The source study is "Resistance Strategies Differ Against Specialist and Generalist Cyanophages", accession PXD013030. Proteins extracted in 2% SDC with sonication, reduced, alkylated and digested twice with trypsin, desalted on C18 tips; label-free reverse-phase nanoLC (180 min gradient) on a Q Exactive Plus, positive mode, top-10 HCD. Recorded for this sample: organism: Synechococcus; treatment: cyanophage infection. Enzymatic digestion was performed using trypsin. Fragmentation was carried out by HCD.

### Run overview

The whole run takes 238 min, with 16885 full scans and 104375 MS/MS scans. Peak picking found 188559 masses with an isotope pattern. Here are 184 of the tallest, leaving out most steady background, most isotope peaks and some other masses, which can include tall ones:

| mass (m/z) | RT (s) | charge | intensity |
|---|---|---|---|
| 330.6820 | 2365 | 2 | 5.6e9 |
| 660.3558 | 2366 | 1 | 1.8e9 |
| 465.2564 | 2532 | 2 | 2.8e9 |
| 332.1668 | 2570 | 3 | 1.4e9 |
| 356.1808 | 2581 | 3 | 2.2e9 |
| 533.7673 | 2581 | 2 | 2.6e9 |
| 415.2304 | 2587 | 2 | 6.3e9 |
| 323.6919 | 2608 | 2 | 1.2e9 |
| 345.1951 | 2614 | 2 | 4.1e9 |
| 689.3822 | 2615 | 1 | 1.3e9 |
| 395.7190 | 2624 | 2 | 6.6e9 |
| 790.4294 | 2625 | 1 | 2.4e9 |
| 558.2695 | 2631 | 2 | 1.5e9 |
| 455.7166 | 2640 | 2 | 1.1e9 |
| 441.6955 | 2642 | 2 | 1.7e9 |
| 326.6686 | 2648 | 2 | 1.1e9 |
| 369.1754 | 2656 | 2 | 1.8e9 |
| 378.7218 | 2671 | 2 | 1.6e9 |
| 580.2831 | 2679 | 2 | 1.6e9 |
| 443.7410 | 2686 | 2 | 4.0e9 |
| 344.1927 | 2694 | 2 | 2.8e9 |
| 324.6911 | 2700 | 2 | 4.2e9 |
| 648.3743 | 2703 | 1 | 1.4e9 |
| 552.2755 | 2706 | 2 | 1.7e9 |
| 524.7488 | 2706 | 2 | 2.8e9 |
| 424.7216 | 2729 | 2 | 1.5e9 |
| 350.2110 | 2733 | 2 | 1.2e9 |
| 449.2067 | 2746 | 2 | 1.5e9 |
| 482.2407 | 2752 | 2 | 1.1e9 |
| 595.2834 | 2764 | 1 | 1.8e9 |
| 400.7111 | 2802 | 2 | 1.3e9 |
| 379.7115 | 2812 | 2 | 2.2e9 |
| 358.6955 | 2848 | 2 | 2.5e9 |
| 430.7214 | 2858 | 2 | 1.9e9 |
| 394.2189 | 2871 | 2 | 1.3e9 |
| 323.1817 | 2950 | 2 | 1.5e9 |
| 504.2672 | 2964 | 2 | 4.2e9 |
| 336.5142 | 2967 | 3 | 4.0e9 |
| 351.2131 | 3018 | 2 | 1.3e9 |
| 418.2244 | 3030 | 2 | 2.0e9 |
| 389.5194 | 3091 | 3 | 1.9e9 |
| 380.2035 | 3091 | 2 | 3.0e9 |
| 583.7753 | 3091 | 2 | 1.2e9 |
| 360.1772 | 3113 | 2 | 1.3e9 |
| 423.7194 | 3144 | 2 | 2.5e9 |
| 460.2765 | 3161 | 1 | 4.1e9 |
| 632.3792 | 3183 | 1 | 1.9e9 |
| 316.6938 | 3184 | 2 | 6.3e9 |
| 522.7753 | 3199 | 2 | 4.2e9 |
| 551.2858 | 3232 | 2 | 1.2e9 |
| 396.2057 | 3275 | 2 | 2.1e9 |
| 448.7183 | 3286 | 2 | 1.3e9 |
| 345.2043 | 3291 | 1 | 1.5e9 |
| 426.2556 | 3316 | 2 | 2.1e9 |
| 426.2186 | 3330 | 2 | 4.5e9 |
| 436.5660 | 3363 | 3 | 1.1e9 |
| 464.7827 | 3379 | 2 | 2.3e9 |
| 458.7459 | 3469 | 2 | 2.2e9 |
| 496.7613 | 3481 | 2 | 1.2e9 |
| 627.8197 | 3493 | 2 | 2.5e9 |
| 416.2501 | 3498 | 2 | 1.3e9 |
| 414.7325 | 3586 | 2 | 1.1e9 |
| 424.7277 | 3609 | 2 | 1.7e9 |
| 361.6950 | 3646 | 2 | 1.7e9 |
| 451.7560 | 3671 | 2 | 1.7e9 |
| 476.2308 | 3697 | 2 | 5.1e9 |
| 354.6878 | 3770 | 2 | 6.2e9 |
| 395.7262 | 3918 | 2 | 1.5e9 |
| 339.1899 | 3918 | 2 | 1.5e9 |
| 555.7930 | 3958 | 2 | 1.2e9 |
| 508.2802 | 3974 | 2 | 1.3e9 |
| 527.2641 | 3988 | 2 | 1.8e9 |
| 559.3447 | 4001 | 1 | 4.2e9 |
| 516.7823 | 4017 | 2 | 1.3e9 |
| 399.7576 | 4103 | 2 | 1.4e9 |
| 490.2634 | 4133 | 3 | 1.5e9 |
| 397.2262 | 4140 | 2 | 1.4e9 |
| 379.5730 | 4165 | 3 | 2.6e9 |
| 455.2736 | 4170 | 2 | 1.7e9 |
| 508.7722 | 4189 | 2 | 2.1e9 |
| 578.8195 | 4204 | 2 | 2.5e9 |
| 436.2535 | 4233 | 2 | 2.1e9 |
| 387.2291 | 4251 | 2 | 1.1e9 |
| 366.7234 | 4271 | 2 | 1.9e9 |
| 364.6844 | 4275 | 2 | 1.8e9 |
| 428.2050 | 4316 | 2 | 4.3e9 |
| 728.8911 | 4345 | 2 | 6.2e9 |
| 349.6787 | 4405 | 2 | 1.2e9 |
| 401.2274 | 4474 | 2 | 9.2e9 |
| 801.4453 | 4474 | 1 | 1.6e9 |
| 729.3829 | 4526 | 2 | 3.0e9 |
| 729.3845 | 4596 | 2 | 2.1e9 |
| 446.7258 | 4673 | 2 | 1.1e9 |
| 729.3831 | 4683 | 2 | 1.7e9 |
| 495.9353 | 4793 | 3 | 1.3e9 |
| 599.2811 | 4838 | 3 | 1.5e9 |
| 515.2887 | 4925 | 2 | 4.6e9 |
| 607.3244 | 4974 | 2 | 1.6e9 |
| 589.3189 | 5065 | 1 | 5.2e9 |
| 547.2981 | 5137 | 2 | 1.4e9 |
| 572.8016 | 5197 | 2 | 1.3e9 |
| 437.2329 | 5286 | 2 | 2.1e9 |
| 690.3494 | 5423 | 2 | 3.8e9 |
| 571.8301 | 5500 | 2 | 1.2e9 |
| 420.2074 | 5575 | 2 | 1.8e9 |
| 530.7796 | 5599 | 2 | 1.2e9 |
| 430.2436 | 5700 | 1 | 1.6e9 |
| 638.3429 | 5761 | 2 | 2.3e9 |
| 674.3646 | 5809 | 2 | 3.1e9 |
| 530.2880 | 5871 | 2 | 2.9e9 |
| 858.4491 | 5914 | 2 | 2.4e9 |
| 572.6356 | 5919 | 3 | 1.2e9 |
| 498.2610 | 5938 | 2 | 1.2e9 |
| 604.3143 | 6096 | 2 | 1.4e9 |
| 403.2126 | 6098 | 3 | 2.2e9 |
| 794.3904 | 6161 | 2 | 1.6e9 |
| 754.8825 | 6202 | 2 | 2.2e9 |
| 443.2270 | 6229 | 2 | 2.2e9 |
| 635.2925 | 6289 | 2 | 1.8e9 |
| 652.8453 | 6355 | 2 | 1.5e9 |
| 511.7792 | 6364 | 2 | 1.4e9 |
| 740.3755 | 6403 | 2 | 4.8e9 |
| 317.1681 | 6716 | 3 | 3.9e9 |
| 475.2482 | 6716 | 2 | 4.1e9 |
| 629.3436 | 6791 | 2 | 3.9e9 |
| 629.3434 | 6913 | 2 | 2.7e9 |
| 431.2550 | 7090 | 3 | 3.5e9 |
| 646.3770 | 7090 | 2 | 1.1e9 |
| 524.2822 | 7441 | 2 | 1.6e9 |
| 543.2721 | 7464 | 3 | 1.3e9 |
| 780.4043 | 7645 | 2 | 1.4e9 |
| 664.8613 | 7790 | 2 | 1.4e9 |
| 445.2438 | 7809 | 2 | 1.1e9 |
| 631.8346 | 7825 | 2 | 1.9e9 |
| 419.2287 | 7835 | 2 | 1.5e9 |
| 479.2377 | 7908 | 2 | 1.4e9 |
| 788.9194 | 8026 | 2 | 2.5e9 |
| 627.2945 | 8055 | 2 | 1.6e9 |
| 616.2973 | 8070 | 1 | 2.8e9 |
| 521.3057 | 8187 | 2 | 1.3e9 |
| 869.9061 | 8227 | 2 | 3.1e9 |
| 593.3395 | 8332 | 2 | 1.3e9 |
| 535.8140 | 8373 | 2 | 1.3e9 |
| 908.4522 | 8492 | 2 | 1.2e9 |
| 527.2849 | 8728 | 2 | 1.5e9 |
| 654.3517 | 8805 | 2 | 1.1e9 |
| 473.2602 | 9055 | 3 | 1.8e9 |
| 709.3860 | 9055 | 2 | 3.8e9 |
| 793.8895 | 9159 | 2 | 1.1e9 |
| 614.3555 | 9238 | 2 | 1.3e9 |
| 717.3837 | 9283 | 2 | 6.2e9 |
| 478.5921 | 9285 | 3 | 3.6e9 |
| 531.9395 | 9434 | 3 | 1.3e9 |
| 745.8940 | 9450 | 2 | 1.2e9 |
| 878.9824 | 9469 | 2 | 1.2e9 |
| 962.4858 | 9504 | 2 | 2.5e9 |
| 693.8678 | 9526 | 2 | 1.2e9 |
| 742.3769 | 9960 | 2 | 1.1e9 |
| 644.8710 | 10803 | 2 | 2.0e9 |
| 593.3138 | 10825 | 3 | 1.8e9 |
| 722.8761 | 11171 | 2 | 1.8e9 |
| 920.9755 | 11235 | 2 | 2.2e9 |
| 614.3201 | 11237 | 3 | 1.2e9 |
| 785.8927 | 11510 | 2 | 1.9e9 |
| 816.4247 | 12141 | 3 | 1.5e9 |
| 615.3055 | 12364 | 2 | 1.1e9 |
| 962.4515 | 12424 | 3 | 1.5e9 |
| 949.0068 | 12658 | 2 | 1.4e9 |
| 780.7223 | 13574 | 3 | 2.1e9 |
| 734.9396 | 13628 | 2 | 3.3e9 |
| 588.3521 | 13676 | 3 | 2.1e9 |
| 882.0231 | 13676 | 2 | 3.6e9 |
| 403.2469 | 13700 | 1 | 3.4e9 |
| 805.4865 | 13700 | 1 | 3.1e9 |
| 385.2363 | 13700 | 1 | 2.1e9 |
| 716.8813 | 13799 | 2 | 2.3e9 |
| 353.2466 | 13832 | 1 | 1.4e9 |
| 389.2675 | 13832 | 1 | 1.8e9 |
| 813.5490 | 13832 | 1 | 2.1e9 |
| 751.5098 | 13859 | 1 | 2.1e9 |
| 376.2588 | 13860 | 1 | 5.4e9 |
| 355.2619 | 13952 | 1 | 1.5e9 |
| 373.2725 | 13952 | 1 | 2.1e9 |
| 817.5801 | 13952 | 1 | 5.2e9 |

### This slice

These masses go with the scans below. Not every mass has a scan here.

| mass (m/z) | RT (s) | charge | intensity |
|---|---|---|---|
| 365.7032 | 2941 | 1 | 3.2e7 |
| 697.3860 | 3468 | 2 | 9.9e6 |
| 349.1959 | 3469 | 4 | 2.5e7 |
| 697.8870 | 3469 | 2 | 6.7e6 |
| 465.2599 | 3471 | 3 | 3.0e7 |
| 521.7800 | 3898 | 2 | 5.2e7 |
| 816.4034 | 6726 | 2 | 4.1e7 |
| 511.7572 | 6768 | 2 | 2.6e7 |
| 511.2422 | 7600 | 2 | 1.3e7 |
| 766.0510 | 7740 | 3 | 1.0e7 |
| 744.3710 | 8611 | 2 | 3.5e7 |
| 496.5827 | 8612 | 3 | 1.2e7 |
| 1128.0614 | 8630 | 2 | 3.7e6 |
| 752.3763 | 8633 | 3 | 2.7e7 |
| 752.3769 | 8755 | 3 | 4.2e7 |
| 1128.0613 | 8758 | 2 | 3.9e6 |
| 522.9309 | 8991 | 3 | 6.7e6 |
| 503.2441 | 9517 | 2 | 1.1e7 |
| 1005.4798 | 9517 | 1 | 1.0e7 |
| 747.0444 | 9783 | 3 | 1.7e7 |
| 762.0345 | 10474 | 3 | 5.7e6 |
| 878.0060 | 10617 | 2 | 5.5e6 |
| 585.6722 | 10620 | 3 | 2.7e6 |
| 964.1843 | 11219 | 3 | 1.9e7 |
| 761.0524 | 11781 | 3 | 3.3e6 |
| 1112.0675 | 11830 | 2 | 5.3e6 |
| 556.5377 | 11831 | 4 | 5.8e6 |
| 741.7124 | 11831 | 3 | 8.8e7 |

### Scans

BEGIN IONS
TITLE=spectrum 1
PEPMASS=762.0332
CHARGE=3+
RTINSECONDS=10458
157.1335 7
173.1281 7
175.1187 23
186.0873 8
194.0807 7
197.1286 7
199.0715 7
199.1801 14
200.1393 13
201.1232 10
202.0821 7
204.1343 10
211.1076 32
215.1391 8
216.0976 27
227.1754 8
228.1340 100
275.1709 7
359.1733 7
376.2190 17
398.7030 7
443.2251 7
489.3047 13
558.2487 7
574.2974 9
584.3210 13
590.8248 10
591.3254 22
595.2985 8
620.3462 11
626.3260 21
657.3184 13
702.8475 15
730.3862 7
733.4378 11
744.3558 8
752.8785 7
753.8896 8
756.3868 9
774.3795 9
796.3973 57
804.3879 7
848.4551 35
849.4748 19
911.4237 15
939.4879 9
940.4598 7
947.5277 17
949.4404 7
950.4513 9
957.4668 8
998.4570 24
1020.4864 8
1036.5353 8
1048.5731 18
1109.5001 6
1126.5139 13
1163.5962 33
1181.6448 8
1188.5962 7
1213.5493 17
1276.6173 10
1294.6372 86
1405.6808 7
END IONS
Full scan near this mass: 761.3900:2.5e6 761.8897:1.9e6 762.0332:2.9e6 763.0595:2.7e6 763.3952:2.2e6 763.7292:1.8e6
Proposed peptide: SQNLDVVSNLSQSDPDYFVR as its M+1 isotope
Match probability: 98%
Assigned peaks: y(1) (175.1187), y(4) (584.3210), y(6) (796.3973), y(6)++ (398.7030), y(7) (911.4237), y(8) (998.4570), y(9) (1126.5139), y(10) (1213.5493), b(2) (216.0976), b(4) (443.2251), b(5) (558.2487), b(6) (657.3184), b(7) (756.3868), b(9) (957.4668), b(2)-NH3 (199.0715)

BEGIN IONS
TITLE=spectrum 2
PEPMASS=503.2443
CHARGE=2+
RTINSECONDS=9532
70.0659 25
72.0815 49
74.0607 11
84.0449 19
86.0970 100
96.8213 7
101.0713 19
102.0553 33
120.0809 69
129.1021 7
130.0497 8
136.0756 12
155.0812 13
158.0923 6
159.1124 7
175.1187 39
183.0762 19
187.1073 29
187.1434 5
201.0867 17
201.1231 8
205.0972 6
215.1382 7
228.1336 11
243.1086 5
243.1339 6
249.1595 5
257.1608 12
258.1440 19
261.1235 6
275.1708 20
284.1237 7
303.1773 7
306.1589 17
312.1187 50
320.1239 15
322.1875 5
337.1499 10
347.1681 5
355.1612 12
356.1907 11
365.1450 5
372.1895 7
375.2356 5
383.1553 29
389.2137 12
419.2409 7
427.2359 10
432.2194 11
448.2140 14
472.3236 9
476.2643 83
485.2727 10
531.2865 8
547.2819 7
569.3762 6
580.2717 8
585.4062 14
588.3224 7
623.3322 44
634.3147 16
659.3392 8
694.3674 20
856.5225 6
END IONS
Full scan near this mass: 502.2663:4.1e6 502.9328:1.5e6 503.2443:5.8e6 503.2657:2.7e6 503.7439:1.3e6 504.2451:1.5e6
Proposed peptide: [Gln->pyro-Glu]-QAEAFGLMR
Match probability: 99%
Assigned peaks: y(1) (175.1187), y(2) (306.1589), y(3) (419.2409), y(4) (476.2643), y(5) (623.3322), y(6) (694.3674), b(2) (183.0762), b(3) (312.1187), b(4) (383.1553), y(1)-NH3 (158.0923), b(4)-H2O (365.1450), a(1) (84.0449), a(2) (155.0812), a(3) (284.1237), a(4) (355.1612), int. AE (201.0867), int. FG (205.0972), imm(L/I) (86.0970), imm(Q) (101.0713), imm(E) (102.0553), imm(F) (120.0809)

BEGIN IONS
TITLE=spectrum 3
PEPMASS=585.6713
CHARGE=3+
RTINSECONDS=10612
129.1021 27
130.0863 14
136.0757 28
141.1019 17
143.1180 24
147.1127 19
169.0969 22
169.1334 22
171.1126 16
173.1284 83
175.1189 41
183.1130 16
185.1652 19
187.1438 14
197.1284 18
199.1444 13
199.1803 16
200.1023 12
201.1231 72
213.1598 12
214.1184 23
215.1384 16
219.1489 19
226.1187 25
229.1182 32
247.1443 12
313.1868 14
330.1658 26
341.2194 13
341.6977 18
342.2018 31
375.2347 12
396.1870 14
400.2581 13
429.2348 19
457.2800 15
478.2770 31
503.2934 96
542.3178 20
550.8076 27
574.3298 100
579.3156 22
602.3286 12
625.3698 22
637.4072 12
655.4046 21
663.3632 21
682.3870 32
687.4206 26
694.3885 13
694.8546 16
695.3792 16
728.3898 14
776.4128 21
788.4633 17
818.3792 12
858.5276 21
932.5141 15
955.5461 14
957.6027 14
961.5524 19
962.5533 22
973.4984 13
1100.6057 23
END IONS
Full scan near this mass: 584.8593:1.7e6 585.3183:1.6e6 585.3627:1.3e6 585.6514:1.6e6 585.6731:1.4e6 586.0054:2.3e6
Proposed peptide: TVEVLLPAGSTLAGASLR
Match probability: 99%
Assigned peaks: y(1) (175.1189), y(3) (375.2347), y(5) (503.2934), y(6) (574.3298), y(7) (687.4206), y(8) (788.4633), y(10) (932.5141), y(12) (1100.6057), y(12)++ (550.8076), b(2) (201.1231), b(3) (330.1658), b(4) (429.2348), b(5) (542.3178), b(6) (655.4046), b(2)-H2O (183.1130), a(2) (173.1284), int. PA-CO (141.1019), int. PA (169.0969), int. VL-CO (185.1652), int. TL-CO (187.1438), int. TL-H2O (197.1284), int. AGA (200.1023), int. VL (213.1598), int. TL (215.1384), int. PAG (226.1187), int. VE (229.1182), int. LAGA (313.1868), int. EVL (342.2018)

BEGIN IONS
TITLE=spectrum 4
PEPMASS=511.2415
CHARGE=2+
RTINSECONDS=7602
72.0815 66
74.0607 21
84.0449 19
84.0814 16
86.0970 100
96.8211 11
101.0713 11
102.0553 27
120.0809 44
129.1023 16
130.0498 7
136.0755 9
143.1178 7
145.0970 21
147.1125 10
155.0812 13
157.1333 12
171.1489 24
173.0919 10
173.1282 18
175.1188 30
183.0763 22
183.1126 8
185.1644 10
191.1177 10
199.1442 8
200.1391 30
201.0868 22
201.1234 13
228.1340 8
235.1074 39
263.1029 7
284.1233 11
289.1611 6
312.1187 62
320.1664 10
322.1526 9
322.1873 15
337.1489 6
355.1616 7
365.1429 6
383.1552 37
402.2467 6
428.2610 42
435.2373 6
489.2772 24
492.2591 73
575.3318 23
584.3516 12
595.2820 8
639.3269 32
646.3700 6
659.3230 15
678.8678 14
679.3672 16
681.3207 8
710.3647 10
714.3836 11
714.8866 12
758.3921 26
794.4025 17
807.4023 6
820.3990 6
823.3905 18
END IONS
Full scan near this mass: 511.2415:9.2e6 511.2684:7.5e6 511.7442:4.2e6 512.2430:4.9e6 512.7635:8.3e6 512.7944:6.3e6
Against scan 2, this peptide measures about 15.99 Da heavier. Shared peaks include scan 2's b(2), b(3), b(4) and y(1). Shifted by that mass: scan 2's y(2) to 322.1526, y(3) to 435.2373, y(4) to 492.2591, y(5) to 639.3269, y(6) to 710.3647.
Proposed peptide: [Gln->pyro-Glu]-QAEAFGLM[Oxidation]R
Match probability: 99%
Assigned peaks: y(1) (175.1188), y(2) (322.1526), y(3) (435.2373), y(4) (492.2591), y(5) (639.3269), y(5)++ (320.1664), y(6) (710.3647), b(2) (183.0763), b(3) (312.1187), b(4) (383.1552), y(4)-CH4SO (428.2610), y(5)-CH4SO (575.3318), y(6)-CH4SO (646.3700), b(4)-H2O (365.1429), a(1) (84.0449), a(2) (155.0812), a(3) (284.1233), a(4) (355.1616), imm(L/I) (86.0970), imm(Q) (101.0713), imm(E) (102.0553), imm(F) (120.0809)

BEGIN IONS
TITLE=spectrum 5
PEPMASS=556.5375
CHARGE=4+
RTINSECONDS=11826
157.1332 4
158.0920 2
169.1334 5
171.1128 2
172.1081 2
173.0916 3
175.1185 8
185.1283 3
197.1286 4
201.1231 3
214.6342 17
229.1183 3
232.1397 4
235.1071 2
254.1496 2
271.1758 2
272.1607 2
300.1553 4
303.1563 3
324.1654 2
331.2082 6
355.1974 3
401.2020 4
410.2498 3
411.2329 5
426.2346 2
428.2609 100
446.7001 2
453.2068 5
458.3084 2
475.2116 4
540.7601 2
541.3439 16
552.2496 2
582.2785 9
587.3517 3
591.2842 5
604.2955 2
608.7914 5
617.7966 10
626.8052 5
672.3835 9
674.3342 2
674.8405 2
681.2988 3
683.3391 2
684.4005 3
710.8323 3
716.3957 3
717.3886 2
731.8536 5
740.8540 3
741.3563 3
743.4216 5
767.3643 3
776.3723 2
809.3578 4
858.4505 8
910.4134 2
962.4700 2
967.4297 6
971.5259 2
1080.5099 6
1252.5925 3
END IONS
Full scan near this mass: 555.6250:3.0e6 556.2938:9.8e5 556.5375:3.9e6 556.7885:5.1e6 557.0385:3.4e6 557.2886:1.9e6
Proposed peptide: SVHEPMQTGITAIDAMIPVGR
Match probability: 99%
Assigned peaks: y(1) (175.1185), y(2) (232.1397), y(3) (331.2082), y(4) (428.2609), y(4)++ (214.6342), y(5) (541.3439), y(5)++ (271.1758), y(6) (672.3835), y(7) (743.4216), y(8) (858.4505), y(9) (971.5259), b(3) (324.1654), b(4) (453.2068), b(6) (681.2988), b(7) (809.3578), b(8) (910.4134), b(9) (967.4297), b(10) (1080.5099), b(10)++ (540.7601), b(11)++ (591.2842), b(12) (1252.5925), b(12)++ (626.8052), b(13)++ (683.3391), b(14)++ (740.8540), b(15)++ (776.3723), y(1)-NH3 (158.0920), y(4)-H2O (410.2498), y(4)-NH3 (411.2329), b(8)-H2O++ (446.7001), b(9)-H2O++ (475.2116), b(11)-H2O++ (582.2785), b(12)-H2O++ (617.7966), b(13)-H2O++ (674.3342), b(14)-H2O++ (731.8536), b(15)-H2O++ (767.3643), int. AI-CO (157.1332), int. PV-CO (169.1334), int. GI (171.1128), int. TA (173.0916), int. AI (185.1283), int. PV (197.1286), int. ID-CO (201.1231), int. ID (229.1183), int. PVG (254.1496), int. TGI (272.1607), int. AID (300.1553), int. TAID (401.2020), b(13)-H2O++ iso1 (674.8405), b(14)++ iso1 (741.3563)

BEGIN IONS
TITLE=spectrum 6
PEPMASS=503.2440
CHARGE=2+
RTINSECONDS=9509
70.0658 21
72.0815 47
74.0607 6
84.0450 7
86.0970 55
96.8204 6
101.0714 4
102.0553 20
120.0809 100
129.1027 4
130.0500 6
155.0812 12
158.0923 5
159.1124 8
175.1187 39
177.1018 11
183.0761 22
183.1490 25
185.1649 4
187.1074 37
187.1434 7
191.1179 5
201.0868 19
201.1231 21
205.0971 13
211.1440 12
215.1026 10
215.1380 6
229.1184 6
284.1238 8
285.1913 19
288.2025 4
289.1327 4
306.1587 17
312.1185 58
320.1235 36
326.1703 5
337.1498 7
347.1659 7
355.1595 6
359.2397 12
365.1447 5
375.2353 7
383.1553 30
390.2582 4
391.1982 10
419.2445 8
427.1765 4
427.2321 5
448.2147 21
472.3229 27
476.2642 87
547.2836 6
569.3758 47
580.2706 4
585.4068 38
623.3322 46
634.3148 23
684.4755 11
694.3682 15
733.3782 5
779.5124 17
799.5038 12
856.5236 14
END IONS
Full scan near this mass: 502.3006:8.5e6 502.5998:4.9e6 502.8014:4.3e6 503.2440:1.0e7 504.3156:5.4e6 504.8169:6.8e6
The same precursor as scan 2 and at about the same time. Recurring here: scan 2's b(3), b(4), y(1), y(2), y(3), y(4), y(5) and y(6).
Proposed peptide: [Gln->pyro-Glu]-QAEAFGLMR
Match probability: 99%
Assigned peaks: y(1) (175.1187), y(2) (306.1587), y(3) (419.2445), y(4) (476.2642), y(5) (623.3322), y(6) (694.3682), b(2) (183.0761), b(3) (312.1185), b(4) (383.1553), y(1)-NH3 (158.0923), y(2)-NH3 (289.1327), b(4)-H2O (365.1447), a(1) (84.0450), a(2) (155.0812), a(3) (284.1238), a(4) (355.1595), int. FG-CO (177.1018), int. AE (201.0868), int. FG (205.0971), imm(L/I) (86.0970), imm(Q) (101.0714), imm(E) (102.0553), imm(F) (120.0809)

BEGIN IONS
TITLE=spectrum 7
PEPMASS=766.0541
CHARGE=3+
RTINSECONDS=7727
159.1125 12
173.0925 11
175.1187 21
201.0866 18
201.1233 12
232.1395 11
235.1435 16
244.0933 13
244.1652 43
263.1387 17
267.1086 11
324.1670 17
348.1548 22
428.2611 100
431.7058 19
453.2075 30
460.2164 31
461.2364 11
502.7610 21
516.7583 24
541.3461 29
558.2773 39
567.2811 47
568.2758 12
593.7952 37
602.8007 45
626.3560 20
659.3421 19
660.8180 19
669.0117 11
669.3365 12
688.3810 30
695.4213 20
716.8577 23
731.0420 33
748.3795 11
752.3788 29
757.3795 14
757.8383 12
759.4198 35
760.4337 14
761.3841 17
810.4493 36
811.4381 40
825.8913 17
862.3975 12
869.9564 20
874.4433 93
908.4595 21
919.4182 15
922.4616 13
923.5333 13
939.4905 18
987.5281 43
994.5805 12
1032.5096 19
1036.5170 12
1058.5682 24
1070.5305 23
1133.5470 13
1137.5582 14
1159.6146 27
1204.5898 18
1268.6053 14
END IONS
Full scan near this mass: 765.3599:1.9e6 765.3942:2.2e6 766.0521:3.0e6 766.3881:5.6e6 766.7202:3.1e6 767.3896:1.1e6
Against scan 5, this peptide measures about 73.02 Da heavier. The peaks in common include scan 5's b(3), b(4), y(1), y(2), y(4) and y(5).
Proposed peptide: SVHEPM[Carbamidomethyl]QTGITAIDAM[Oxidation]IPVGR
Match probability: 70%
Assigned peaks: y(1) (175.1187), y(2) (232.1395), y(4) (428.2611), y(5) (541.3461), y(6) (688.3810), y(7) (759.4198), y(8) (874.4433), y(9) (987.5281), y(10) (1058.5682), y(11) (1159.6146), b(3) (324.1670), b(4) (453.2075), y(7)-CH4SO (695.4213), y(8)-CH4SO (810.4493), y(9)-CH4SO (923.5333), a(2) (159.1125)

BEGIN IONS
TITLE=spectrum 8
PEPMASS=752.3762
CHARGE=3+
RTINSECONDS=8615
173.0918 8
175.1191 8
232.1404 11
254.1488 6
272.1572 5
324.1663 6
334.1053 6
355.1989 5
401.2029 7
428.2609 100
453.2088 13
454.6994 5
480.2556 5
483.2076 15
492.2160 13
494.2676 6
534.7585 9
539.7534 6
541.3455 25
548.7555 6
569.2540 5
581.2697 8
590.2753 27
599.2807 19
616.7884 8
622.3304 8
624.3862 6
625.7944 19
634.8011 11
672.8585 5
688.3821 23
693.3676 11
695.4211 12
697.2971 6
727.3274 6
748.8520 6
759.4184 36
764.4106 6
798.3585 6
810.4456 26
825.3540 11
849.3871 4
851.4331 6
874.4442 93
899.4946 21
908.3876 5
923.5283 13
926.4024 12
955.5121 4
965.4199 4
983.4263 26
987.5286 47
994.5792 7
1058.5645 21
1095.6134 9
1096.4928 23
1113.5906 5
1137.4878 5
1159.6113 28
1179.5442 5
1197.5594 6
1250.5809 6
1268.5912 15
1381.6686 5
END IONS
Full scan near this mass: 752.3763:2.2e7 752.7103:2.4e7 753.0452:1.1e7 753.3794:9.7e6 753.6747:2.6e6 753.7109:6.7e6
Relative to scan 5, this peptide measures about 31.99 Da heavier. Shared peaks include that scan's b(3), b(4), y(1), y(2), y(4) and y(5).
Proposed peptide: SVHEPM[Oxidation]QTGITAIDAM[Oxidation]IPVGR
Match probability: 99%
Assigned peaks: y(1) (175.1191), y(2) (232.1404), y(4) (428.2609), y(5) (541.3455), y(6) (688.3821), y(7) (759.4184), y(8) (874.4442), y(9) (987.5286), y(9)++ (494.2676), y(10) (1058.5645), y(11) (1159.6113), b(3) (324.1663), b(4) (453.2088), b(6) (697.2971), b(7) (825.3540), b(8) (926.4024), b(9) (983.4263), b(9)++ (492.2160), b(10)++ (548.7555), b(11) (1197.5594), b(11)++ (599.2807), b(12) (1268.5912), b(12)++ (634.8011), b(13) (1381.6686), b(14)++ (748.8520), y(6)-CH4SO (624.3862), y(7)-CH4SO (695.4211), y(8)-CH4SO (810.4456), y(9)-CH4SO (923.5283), y(11)-CH4SO (1095.6134), b(8)-H2O (908.3876), b(8)-H2O++ (454.6994), b(9)-H2O (965.4199), b(9)-H2O++ (483.2076), b(10)-H2O++ (539.7534), b(11)-H2O (1179.5442), b(11)-H2O++ (590.2753), b(12)-H2O (1250.5809), b(12)-H2O++ (625.7944), int. TA (173.0918), int. PVG (254.1488), int. DAM[Oxidation] (334.1053), int. TAID (401.2029)

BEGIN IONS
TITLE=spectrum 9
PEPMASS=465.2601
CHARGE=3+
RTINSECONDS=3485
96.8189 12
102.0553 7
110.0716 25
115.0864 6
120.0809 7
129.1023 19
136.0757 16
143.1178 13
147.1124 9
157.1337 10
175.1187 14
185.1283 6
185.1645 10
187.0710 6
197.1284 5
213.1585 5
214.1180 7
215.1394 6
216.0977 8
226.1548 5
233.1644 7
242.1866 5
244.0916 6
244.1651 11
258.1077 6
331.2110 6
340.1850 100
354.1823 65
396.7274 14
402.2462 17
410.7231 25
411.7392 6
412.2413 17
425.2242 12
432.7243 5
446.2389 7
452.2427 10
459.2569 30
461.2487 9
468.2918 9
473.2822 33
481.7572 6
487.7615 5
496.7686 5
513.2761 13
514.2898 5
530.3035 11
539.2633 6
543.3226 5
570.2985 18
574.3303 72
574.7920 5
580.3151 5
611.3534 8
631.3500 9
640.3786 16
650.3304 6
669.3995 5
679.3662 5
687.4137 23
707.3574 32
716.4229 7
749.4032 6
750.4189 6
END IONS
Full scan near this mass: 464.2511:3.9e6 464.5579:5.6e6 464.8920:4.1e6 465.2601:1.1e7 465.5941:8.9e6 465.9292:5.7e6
Proposed peptide: LRQDGHLTAAVGR
Match probability: 99%
Assigned peaks: y(1) (175.1187), y(3) (331.2110), y(4) (402.2462), y(5) (473.2822), y(6) (574.3303), y(7) (687.4137), b(4) (513.2761), b(5) (570.2985), b(6) (707.3574), b(6)++ (354.1823), b(7)++ (410.7231), b(8)++ (461.2487), b(9)++ (496.7686), y(7)-H2O (669.3995), b(8)-H2O++ (452.2427), b(9)-H2O++ (487.7615), a(6) (679.3662), parent-H2O+++ (459.2569), int. LT-H2O (197.1284), int. LT (215.1394), int. QD-CO (216.0977), int. QD (244.0916), imm(H) (110.0716)

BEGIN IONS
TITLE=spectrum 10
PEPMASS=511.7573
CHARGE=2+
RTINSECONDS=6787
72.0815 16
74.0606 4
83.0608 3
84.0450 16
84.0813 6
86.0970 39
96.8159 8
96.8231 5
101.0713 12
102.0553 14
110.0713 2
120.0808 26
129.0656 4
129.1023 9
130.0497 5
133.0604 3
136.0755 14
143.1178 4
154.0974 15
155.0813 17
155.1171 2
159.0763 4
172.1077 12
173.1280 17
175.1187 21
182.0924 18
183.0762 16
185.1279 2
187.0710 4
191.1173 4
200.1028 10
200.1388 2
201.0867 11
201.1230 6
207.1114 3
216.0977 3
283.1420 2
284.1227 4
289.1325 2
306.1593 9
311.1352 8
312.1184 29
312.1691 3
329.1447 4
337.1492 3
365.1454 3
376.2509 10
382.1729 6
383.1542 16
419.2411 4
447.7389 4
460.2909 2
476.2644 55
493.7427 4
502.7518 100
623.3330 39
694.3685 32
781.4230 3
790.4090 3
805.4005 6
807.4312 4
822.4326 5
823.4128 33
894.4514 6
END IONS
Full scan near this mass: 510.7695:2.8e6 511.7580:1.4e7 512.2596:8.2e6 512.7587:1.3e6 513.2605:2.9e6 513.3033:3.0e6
Relative to scan 2, this peptide measures about 17.03 Da heavier. The peaks in common include scan 2's y(1), y(2), y(3), y(4), y(5) and y(6). Shifted by that mass: that scan's b(2) to 200.1028, b(3) to 329.1447.
Proposed peptide: QAEAFGLMR
Match probability: 99%
Assigned peaks: y(1) (175.1187), y(2) (306.1593), y(3) (419.2411), y(4) (476.2644), y(5) (623.3330), y(5)++ (312.1691), y(6) (694.3685), y(7) (823.4128), y(8) (894.4514), b(2) (200.1028), b(3) (329.1447), y(2)-NH3 (289.1325), y(7)-H2O (805.4005), b(2)-H2O (182.0924), b(2)-NH3 (183.0762), b(3)-H2O (311.1352), b(3)-NH3 (312.1184), b(4)-H2O (382.1729), b(4)-NH3 (383.1542), a(1) (101.0713), a(2) (172.1077), parent-H2O++ (502.7518), int. AE (201.0867), imm(E-H2O) (84.0450), imm(L/I) (86.0970), imm(E) (102.0553), imm(F) (120.0808)

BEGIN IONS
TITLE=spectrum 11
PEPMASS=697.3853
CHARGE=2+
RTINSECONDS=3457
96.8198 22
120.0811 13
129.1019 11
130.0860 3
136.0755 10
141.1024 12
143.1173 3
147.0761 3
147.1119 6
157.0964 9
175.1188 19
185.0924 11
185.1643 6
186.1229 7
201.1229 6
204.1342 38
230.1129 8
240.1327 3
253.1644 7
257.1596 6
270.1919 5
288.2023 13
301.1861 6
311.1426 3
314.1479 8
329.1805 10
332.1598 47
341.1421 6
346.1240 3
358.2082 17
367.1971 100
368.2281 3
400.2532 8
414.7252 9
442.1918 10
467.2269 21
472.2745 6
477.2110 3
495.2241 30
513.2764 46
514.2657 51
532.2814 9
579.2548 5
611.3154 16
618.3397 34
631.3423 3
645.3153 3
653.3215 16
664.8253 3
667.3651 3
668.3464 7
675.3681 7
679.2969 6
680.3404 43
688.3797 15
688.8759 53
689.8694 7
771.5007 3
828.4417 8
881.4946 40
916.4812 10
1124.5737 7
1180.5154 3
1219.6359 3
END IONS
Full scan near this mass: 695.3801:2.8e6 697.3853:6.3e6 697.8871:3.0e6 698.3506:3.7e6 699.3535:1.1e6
Proposed peptide: LRQDGHLTAAVGR
Match probability: 85%
Assigned peaks: y(1) (175.1188), y(9) (881.4946), y(11) (1124.5737), b(2) (270.1919), b(4) (513.2764), b(10)++ (532.2814), b(12) (1219.6359), b(2)-NH3 (253.1644), parent-H2O++ (688.3797), parent-NH3++ (688.8759)

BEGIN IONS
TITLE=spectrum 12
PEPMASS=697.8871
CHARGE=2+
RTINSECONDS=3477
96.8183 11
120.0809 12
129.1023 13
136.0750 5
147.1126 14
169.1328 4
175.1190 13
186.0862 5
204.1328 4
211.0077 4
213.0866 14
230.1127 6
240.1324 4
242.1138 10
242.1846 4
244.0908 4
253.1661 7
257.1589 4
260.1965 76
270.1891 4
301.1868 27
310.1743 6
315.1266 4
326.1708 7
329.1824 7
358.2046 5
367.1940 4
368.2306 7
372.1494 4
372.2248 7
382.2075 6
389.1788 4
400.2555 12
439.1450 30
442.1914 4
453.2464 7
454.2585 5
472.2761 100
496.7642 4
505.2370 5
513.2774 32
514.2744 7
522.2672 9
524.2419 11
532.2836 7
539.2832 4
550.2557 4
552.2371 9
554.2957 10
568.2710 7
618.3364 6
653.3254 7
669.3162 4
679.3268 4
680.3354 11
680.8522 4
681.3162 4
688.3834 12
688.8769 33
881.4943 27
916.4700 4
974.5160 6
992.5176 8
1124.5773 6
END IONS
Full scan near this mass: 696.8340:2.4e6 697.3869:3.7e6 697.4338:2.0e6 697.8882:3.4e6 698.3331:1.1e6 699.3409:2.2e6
Proposed peptide: LRQDGHLTAAVGR as its M+1 isotope
Match probability: 55%
Assigned peaks: y(1) (175.1190), y(9) (881.4943), y(11) (1124.5773), b(2) (270.1891), b(4) (513.2774), b(9) (992.5176), b(9)++ (496.7642), b(10)++ (532.2836), b(2)-NH3 (253.1661), b(9)-H2O (974.5160), parent-H2O++ (688.3834), parent-NH3++ (688.8769)

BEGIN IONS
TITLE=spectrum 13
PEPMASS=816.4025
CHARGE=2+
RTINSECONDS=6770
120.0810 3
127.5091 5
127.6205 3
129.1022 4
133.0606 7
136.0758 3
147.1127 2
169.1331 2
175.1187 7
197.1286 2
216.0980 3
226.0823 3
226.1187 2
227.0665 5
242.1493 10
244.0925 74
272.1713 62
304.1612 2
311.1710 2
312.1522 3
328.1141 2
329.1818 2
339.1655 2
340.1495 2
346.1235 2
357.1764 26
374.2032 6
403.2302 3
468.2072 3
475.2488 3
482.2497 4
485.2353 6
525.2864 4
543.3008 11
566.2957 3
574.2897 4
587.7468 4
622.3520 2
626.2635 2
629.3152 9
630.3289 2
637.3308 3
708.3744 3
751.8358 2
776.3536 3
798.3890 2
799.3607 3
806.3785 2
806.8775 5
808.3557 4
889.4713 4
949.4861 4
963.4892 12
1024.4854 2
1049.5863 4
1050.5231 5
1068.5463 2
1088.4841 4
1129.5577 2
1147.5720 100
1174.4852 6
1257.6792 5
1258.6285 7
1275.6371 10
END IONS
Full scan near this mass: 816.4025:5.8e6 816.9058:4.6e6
Proposed peptide: DQIQPSPSAAAYVER
Match probability: 99%
Assigned peaks: y(1) (175.1187), y(2) (304.1612), y(3) (403.2302), y(4) (566.2957), y(5) (637.3308), y(6) (708.3744), y(9) (963.4892), y(9)++ (482.2497), y(10) (1050.5231), y(11) (1147.5720), y(11)++ (574.2897), y(12) (1275.6371), b(2) (244.0925), b(3) (357.1764), b(4) (485.2353), y(11)-H2O (1129.5577), y(12)-H2O++ (629.3152), b(2)-H2O (226.0823), b(2)-NH3 (227.0665), b(3)-H2O (339.1655), b(3)-NH3 (340.1495), b(4)-NH3 (468.2072), a(2) (216.0980), a(3) (329.1818), int. QP (226.1187), int. QI (242.1493), imm(Y) (136.0758)

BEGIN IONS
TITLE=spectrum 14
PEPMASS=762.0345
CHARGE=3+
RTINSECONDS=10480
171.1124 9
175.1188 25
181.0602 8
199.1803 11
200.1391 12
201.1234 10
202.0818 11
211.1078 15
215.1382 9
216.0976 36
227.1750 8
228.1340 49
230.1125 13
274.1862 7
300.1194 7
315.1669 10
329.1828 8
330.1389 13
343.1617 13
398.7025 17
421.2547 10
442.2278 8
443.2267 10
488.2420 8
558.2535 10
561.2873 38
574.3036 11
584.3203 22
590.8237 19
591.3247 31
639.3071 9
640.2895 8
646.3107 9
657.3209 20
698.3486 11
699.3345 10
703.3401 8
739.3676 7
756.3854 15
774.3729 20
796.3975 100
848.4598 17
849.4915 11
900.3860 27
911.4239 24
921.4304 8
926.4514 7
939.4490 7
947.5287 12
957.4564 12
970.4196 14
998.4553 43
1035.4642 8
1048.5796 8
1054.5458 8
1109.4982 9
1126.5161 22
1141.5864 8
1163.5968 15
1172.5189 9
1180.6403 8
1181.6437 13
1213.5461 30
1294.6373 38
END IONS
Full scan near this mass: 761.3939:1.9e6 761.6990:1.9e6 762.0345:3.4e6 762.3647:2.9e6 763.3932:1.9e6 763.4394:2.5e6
Proposed peptide: SQNLDVVSNLSQSDPDYFVR as its M+1 isotope
Match probability: 99%
Assigned peaks: y(1) (175.1188), y(2) (274.1862), y(3) (421.2547), y(4) (584.3203), y(6) (796.3975), y(6)++ (398.7025), y(7) (911.4239), y(8) (998.4553), y(9) (1126.5161), y(10) (1213.5461), b(2) (216.0976), b(3) (330.1389), b(4) (443.2267), b(5) (558.2535), b(6) (657.3209), b(7) (756.3854), b(9) (957.4564), y(9)-NH3 (1109.4982), b(6)-H2O (639.3071), b(6)-NH3 (640.2895), b(7)-NH3 (739.3676), b(9)-H2O (939.4490), int. NL-CO (200.1391), int. LS (201.1234), int. SN (202.0818), int. NL (228.1340), int. SDP (300.1194), int. SNL (315.1669), int. LSQ (329.1828), int. NLD (343.1617), int. NLDV (442.2278)

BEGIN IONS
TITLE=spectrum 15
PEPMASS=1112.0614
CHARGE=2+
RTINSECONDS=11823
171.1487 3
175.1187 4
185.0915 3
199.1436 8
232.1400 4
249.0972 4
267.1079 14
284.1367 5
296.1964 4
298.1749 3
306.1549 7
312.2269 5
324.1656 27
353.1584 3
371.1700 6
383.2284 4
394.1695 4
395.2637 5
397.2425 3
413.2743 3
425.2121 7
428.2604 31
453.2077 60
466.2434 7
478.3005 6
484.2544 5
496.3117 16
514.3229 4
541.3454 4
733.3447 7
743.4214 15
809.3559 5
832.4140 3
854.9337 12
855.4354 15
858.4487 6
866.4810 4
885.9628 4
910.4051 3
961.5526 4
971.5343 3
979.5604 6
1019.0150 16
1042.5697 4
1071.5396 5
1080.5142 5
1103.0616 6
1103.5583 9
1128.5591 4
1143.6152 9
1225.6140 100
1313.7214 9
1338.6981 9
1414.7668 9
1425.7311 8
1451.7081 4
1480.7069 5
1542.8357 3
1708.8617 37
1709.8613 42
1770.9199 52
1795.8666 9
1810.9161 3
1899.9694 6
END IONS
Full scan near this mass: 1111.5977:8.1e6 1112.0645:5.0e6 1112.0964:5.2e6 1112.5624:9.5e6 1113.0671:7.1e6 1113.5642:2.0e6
The same neutral mass as scan 5, in a different charge state and at about the same time. Shared peaks include that scan's b(10), y(1), y(2), y(4), y(5), y(7), y(8) and y(9).
Proposed peptide: SVHEPMQTGITAIDAMIPVGR
Match probability: 99%
Assigned peaks: y(1) (175.1187), y(2) (232.1400), y(4) (428.2604), y(5) (541.3454), y(7) (743.4214), y(8) (858.4487), y(9) (971.5343), y(10) (1042.5697), y(11) (1143.6152), y(13) (1313.7214), y(14) (1414.7668), y(15) (1542.8357), y(17) (1770.9199), y(17)++ (885.9628), y(18) (1899.9694), y(19)++ (1019.0150), b(3) (324.1656), b(4) (453.2077), b(7) (809.3559), b(8) (910.4051), b(10) (1080.5142), b(14) (1480.7069), b(17) (1795.8666), b(3)-H2O (306.1549), a(4) (425.2121), parent-H2O++ (1103.0616), parent-NH3++ (1103.5583), int. HE-H2O (249.0972), int. HE (267.1079)
Probable co-eluting peptide: VVLTTPWSLPGPAAVGEEATAR (2+, m/z 1111.60): b(2) (199.1436), b(3) (312.2269), b(4) (413.2743), b(5) (514.3229), y(7) (733.3447), y(8) (832.4140), y(11) (1071.5396), y(12) (1128.5591), y(13) (1225.6140), y(14) (1338.6981), y(15) (1425.7311), y(17) (1708.8617)

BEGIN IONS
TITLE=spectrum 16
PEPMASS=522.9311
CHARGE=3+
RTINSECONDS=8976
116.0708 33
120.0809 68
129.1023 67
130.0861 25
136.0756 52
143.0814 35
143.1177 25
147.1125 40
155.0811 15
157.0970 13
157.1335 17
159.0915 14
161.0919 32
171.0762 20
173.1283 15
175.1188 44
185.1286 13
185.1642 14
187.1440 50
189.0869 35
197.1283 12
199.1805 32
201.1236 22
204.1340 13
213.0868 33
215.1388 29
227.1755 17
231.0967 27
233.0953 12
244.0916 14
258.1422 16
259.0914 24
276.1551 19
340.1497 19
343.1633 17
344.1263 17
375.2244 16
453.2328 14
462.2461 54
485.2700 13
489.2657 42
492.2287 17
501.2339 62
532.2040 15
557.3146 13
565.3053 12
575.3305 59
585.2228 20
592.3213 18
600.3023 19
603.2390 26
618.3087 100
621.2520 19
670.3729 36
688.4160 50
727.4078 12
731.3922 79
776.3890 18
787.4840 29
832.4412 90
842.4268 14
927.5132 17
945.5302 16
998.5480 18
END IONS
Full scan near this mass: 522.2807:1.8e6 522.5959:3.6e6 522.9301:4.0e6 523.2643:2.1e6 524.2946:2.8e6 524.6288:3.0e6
Proposed peptide: STETMALTLENVEK as its M+1 isotope
Match probability: 99%
Assigned peaks: y(1) (147.1125), y(2) (276.1551), y(3) (375.2244), y(4) (489.2657), y(5) (618.3087), y(6) (731.3922), y(7) (832.4412), y(8) (945.5302), b(2) (189.0869), b(6) (621.2520), y(1)-H2O (129.1023), y(1)-NH3 (130.0861), y(2)-H2O (258.1422), y(5)-H2O (600.3023), y(8)-H2O (927.5132), y(9)-H2O (998.5480), b(2)-H2O (171.0762), b(5)-H2O (532.2040), b(6)-H2O (603.2390), a(2) (161.0919), int. ENV (343.1633)

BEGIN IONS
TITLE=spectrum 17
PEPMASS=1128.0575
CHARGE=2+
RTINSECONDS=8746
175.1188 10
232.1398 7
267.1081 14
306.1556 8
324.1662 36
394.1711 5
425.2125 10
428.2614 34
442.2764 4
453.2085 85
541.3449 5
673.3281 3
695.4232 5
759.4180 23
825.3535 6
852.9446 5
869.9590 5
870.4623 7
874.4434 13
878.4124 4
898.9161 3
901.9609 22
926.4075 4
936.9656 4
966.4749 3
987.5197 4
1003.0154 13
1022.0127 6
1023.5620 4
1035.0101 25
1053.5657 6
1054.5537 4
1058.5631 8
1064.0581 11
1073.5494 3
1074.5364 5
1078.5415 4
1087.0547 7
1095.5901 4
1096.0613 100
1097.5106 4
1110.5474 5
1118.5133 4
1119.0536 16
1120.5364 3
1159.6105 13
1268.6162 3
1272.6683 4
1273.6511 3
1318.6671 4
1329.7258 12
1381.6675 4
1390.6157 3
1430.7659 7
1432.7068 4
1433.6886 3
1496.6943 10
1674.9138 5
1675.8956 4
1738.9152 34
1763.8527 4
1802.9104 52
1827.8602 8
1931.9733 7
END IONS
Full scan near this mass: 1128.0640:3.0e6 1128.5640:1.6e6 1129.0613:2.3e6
Same neutral mass as scan 8, in a different charge state, but 2 min later. Shared peaks include scan 8's y(2), y(4), y(5), y(7), y(8), y(9), y(10) and y(11).
Proposed peptide: SVHEPM[Oxidation]QTGITAIDAM[Oxidation]IPVGR
Match probability: 99%
Assigned peaks: y(1) (175.1188), y(2) (232.1398), y(4) (428.2614), y(5) (541.3449), y(7) (759.4180), y(8) (874.4434), y(9) (987.5197), y(10) (1058.5631), y(11) (1159.6105), y(13) (1329.7258), y(14) (1430.7659), y(17) (1802.9104), y(17)++ (901.9609), y(18)++ (966.4749), y(19)++ (1035.0101), b(3) (324.1662), b(4) (453.2085), b(7) (825.3535), b(8) (926.4075), b(13) (1381.6675), b(14) (1496.6943), b(17) (1827.8602), y(7)-CH4SO (695.4232), y(17)-CH4SO (1738.9152), y(17)-CH4SO++ (869.9590), y(19)-CH4SO++ (1003.0154), b(3)-H2O (306.1556), b(14)-CH4SO (1432.7068), b(17)-CH4SO (1763.8527), a(4) (425.2125), parent-CH4SO++ (1096.0613), parent-H2O++ (1119.0536), int. HE (267.1081), y(17)-CH4SO++ iso1 (870.4623)

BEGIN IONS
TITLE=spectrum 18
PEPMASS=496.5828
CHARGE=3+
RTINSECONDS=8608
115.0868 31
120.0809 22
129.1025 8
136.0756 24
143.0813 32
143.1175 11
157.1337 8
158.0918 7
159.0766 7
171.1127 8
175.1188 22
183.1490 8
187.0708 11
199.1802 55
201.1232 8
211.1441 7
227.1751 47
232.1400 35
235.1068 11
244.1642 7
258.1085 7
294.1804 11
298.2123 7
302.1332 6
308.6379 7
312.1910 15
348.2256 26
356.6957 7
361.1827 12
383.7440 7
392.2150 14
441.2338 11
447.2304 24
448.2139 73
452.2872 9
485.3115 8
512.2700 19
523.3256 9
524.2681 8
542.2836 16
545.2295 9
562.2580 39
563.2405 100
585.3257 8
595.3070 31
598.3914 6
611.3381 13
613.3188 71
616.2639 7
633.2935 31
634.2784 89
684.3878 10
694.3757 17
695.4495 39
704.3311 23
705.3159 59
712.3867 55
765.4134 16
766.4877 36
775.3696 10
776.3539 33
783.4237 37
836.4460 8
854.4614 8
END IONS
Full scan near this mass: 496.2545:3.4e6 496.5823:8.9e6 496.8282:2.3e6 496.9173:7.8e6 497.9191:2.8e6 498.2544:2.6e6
Proposed peptide: TPLTEAVAAADSQ[Deamidated]GR
Match probability: 95%
Assigned peaks: y(1) (175.1188), y(2) (232.1400), y(3) (361.1827), y(4) (448.2139), y(5) (563.2405), y(6) (634.2784), y(7) (705.3159), y(8) (776.3539), b(3) (312.1910), b(5) (542.2836), b(6) (613.3188), b(7) (712.3867), b(8) (783.4237), b(9) (854.4614), y(1)-NH3 (158.0918), y(5)-H2O (545.2295), y(6)-H2O (616.2639), y(6)-H2O++ (308.6379), b(3)-H2O (294.1804), b(5)-H2O (524.2681), b(6)-H2O (595.3070), b(7)-H2O (694.3757), b(8)-H2O (765.4134), b(9)-H2O (836.4460), a(2) (171.1127), a(6) (585.3257), a(7) (684.3878), int. AA-CO (115.0868), int. AA (143.0813), int. AD-CO (159.0766), int. PL-CO (183.1490), int. AD (187.0708), int. PL (211.1441), int. AAD (258.1085), int. TEA (302.1332), int. PLTE (441.2338), int. PLTEA (512.2700), int. PLTEAV (611.3381)

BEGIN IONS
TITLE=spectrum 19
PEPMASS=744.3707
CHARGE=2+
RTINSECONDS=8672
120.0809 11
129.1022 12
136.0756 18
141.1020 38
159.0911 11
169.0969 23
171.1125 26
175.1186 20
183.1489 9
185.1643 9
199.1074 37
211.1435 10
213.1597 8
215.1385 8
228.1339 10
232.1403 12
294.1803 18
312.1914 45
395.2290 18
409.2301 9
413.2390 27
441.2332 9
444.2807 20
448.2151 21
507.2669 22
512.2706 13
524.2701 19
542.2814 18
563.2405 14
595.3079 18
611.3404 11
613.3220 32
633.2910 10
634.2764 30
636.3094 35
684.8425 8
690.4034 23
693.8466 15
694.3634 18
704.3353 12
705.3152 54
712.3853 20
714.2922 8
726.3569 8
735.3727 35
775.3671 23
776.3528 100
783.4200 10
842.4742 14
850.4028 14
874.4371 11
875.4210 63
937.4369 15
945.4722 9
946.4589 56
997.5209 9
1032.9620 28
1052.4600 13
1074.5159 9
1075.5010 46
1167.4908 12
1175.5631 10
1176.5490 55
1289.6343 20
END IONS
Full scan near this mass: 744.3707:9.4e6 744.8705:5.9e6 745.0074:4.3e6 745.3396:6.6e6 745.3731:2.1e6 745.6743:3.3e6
Same neutral mass as scan 18, in a different charge state. Recurring here: that scan's b(8), y(1), y(2), y(4), y(5), y(6), y(7) and y(8).
Proposed peptide: TPLTEAVAAADSQ[Deamidated]GR
Match probability: 95%
Assigned peaks: y(1) (175.1186), y(2) (232.1403), y(4) (448.2151), y(5) (563.2405), y(6) (634.2764), y(7) (705.3152), y(8) (776.3528), y(9) (875.4210), y(10) (946.4589), y(11) (1075.5010), y(12) (1176.5490), y(13) (1289.6343), y(14)++ (693.8466), b(2) (199.1074), b(3) (312.1914), b(4) (413.2390), b(5) (542.2814), b(6) (613.3220), b(7) (712.3853), b(8) (783.4200), y(13)-H2O++ (636.3094), y(14)-H2O++ (684.8425), b(3)-H2O (294.1803), b(4)-H2O (395.2290), b(5)-H2O (524.2701), b(6)-H2O (595.3079), a(2) (171.1125), int. PL-CO (183.1489), int. PL (211.1435), int. LT (215.1385), int. PLTE (441.2332), int. PLTEA (512.2706), int. PLTEAV (611.3404)

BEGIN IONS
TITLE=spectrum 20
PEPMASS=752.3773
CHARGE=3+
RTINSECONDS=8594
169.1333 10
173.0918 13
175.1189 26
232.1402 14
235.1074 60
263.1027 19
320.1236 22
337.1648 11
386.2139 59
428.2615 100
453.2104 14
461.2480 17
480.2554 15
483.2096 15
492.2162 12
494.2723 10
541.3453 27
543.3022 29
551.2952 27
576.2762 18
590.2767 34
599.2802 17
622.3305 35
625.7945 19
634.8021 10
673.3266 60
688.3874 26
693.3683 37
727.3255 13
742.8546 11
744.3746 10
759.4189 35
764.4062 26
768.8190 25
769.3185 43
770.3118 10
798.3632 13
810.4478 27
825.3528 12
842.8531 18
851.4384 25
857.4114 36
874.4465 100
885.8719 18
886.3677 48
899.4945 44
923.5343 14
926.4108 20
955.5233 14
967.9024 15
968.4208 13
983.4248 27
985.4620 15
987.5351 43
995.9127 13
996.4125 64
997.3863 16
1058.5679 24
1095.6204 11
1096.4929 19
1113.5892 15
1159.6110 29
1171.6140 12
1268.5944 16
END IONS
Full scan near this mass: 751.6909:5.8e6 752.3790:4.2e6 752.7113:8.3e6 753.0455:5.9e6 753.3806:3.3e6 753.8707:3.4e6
The same precursor as scan 8 and at about the same time. The peaks in common include scan 8's y(5), y(6), y(7), y(8), y(9), y(9)++, y(10) and y(11).
Proposed peptide: SVHEPM[Oxidation]QTGITAIDAM[Oxidation]IPVGR
Match probability: 99%
Assigned peaks: y(1) (175.1189), y(2) (232.1402), y(4) (428.2615), y(5) (541.3453), y(6) (688.3874), y(7) (759.4189), y(8) (874.4465), y(9) (987.5351), y(9)++ (494.2723), y(10) (1058.5679), y(11) (1159.6110), b(4) (453.2104), b(7) (825.3528), b(8) (926.4108), b(9) (983.4248), b(9)++ (492.2162), b(11)++ (599.2802), b(12) (1268.5944), b(12)++ (634.8021), y(8)-CH4SO (810.4478), y(8)-NH3 (857.4114), y(9)-CH4SO (923.5343), y(11)-CH4SO (1095.6204), b(9)-H2O++ (483.2096), b(11)-H2O++ (590.2767), b(12)-H2O++ (625.7945), int. TA (173.0918)

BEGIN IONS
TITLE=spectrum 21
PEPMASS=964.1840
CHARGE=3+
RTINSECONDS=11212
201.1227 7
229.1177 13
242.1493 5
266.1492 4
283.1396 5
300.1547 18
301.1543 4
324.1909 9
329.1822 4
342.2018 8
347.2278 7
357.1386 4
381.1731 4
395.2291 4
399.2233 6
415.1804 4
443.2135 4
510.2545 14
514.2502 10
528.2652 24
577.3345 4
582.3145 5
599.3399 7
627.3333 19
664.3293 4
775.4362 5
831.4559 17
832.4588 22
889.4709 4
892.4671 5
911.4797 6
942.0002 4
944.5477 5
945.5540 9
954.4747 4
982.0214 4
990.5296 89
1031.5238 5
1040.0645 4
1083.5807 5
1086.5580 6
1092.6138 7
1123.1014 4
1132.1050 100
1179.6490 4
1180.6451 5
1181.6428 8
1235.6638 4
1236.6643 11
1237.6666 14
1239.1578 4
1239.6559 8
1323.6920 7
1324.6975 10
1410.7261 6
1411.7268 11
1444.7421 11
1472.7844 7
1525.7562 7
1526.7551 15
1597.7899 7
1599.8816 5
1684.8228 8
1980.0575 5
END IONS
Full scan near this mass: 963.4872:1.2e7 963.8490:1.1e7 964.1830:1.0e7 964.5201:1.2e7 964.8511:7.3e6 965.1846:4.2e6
Proposed peptide: unidentified

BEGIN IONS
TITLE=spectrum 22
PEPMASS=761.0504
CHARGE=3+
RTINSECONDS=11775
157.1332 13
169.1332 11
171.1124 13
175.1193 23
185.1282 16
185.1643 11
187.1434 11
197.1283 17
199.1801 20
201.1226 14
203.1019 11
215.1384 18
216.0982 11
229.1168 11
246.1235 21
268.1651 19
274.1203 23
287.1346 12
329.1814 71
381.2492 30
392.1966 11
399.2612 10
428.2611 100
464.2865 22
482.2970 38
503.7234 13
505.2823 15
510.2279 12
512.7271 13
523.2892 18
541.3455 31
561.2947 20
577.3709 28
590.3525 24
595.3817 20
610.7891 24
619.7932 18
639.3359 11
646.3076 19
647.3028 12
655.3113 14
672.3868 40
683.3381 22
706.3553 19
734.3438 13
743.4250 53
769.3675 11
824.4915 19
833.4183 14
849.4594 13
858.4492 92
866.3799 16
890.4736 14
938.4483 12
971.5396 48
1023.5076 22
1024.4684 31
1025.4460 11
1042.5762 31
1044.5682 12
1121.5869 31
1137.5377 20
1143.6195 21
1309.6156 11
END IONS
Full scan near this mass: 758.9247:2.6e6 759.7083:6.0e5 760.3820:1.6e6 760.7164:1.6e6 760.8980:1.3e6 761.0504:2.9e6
Against scan 20, the neutral mass is about 26.02 Da heavier. Shared peaks include scan 20's y(1), y(4) and y(5).
Proposed peptide: [Acetyl]-SVHEPM[Oxidation]QTGITAIDAMIPVGR
Match probability: 70%
Assigned peaks: y(1) (175.1193), y(4) (428.2611), y(5) (541.3455), y(6) (672.3868), y(7) (743.4250), y(8) (858.4492), y(9) (971.5396), y(10) (1042.5762), y(11) (1143.6195), b(2) (229.1168), b(9) (1025.4460), a(2) (201.1226), int. QTG (287.1346), int. ITAI (399.2612)

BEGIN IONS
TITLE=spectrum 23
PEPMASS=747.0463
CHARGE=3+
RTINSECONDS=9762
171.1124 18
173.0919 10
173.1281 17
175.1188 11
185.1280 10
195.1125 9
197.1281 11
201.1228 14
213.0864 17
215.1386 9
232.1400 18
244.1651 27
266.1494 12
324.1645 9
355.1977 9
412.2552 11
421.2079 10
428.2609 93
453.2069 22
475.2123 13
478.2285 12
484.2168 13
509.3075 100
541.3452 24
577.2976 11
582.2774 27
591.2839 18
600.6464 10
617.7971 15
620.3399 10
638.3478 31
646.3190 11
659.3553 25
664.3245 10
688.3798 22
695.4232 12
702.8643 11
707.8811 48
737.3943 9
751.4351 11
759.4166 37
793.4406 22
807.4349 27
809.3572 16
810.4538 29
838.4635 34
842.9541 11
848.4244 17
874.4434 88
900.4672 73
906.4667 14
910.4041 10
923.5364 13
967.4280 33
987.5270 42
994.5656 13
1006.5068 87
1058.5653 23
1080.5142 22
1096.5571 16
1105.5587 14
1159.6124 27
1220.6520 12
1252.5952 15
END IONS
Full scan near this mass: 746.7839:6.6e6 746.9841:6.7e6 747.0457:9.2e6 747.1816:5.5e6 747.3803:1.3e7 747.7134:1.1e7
Against scan 17, this peptide measures about 15.98 Da lighter. Shared peaks include that scan's y(2), y(4), y(5), y(7), y(8), y(9), y(10) and y(11). Shifted by that mass: that scan's b(7) to 809.3572, b(8) to 910.4041.
Proposed peptide: SVHEPMQTGITAIDAM[Oxidation]IPVGR
Match probability: 99%
Assigned peaks: y(1) (175.1188), y(2) (232.1400), y(4) (428.2609), y(5) (541.3452), y(6) (688.3798), y(7) (759.4166), y(8) (874.4434), y(9) (987.5270), y(10) (1058.5653), y(11) (1159.6124), b(3) (324.1645), b(4) (453.2069), b(7) (809.3572), b(8) (910.4041), b(9) (967.4280), b(9)++ (484.2168), b(10) (1080.5142), b(11)++ (591.2839), b(12) (1252.5952), y(7)-CH4SO (695.4232), y(10)-CH4SO (994.5656), b(9)-H2O++ (475.2123), b(11)-H2O++ (582.2774), b(12)-H2O++ (617.7971), int. GI (171.1124), int. TA (173.0919), int. AI (185.1280), int. PV (197.1281), int. IT (215.1386)

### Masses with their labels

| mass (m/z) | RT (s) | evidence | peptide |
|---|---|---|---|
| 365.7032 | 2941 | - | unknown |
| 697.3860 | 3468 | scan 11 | LRQDGHLTAAVGR |
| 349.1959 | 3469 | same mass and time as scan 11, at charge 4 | LRQDGHLTAAVGR |
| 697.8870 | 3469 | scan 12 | LRQDGHLTAAVGR as its M+1 isotope (uncertain) |
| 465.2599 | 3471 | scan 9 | LRQDGHLTAAVGR |
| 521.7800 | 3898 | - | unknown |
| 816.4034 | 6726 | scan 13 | DQIQPSPSAAAYVER |
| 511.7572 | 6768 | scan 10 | QAEAFGLMR |
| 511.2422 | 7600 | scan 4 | [Gln->pyro-Glu]-QAEAFGLM[Oxidation]R |
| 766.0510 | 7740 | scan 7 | SVHEPM[Carbamidomethyl]QTGITAIDAM[Oxidation]IPVGR (uncertain) |
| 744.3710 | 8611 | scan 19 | TPLTEAVAAADSQ[Deamidated]GR |
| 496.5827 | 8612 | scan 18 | TPLTEAVAAADSQ[Deamidated]GR |
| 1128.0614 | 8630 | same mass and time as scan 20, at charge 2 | SVHEPM[Oxidation]QTGITAIDAM[Oxidation]IPVGR |
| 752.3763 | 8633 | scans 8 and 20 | SVHEPM[Oxidation]QTGITAIDAM[Oxidation]IPVGR |
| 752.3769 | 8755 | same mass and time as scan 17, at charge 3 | SVHEPM[Oxidation]QTGITAIDAM[Oxidation]IPVGR |
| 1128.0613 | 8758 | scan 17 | SVHEPM[Oxidation]QTGITAIDAM[Oxidation]IPVGR |
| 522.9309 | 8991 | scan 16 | STETMALTLENVEK as its M+1 isotope |
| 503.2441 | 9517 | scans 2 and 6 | [Gln->pyro-Glu]-QAEAFGLMR |
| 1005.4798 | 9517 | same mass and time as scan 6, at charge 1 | [Gln->pyro-Glu]-QAEAFGLMR |
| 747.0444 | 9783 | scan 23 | SVHEPMQTGITAIDAM[Oxidation]IPVGR |
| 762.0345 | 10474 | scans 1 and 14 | SQNLDVVSNLSQSDPDYFVR as its M+1 isotope |
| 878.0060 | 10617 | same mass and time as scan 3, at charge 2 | TVEVLLPAGSTLAGASLR |
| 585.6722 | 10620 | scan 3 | TVEVLLPAGSTLAGASLR |
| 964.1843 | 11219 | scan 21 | unknown |
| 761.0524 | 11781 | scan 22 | [Acetyl]-SVHEPM[Oxidation]QTGITAIDAMIPVGR (uncertain) |
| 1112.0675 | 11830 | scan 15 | SVHEPMQTGITAIDAMIPVGR |
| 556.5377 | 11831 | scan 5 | SVHEPMQTGITAIDAMIPVGR |
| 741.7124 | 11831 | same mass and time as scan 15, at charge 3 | SVHEPMQTGITAIDAMIPVGR |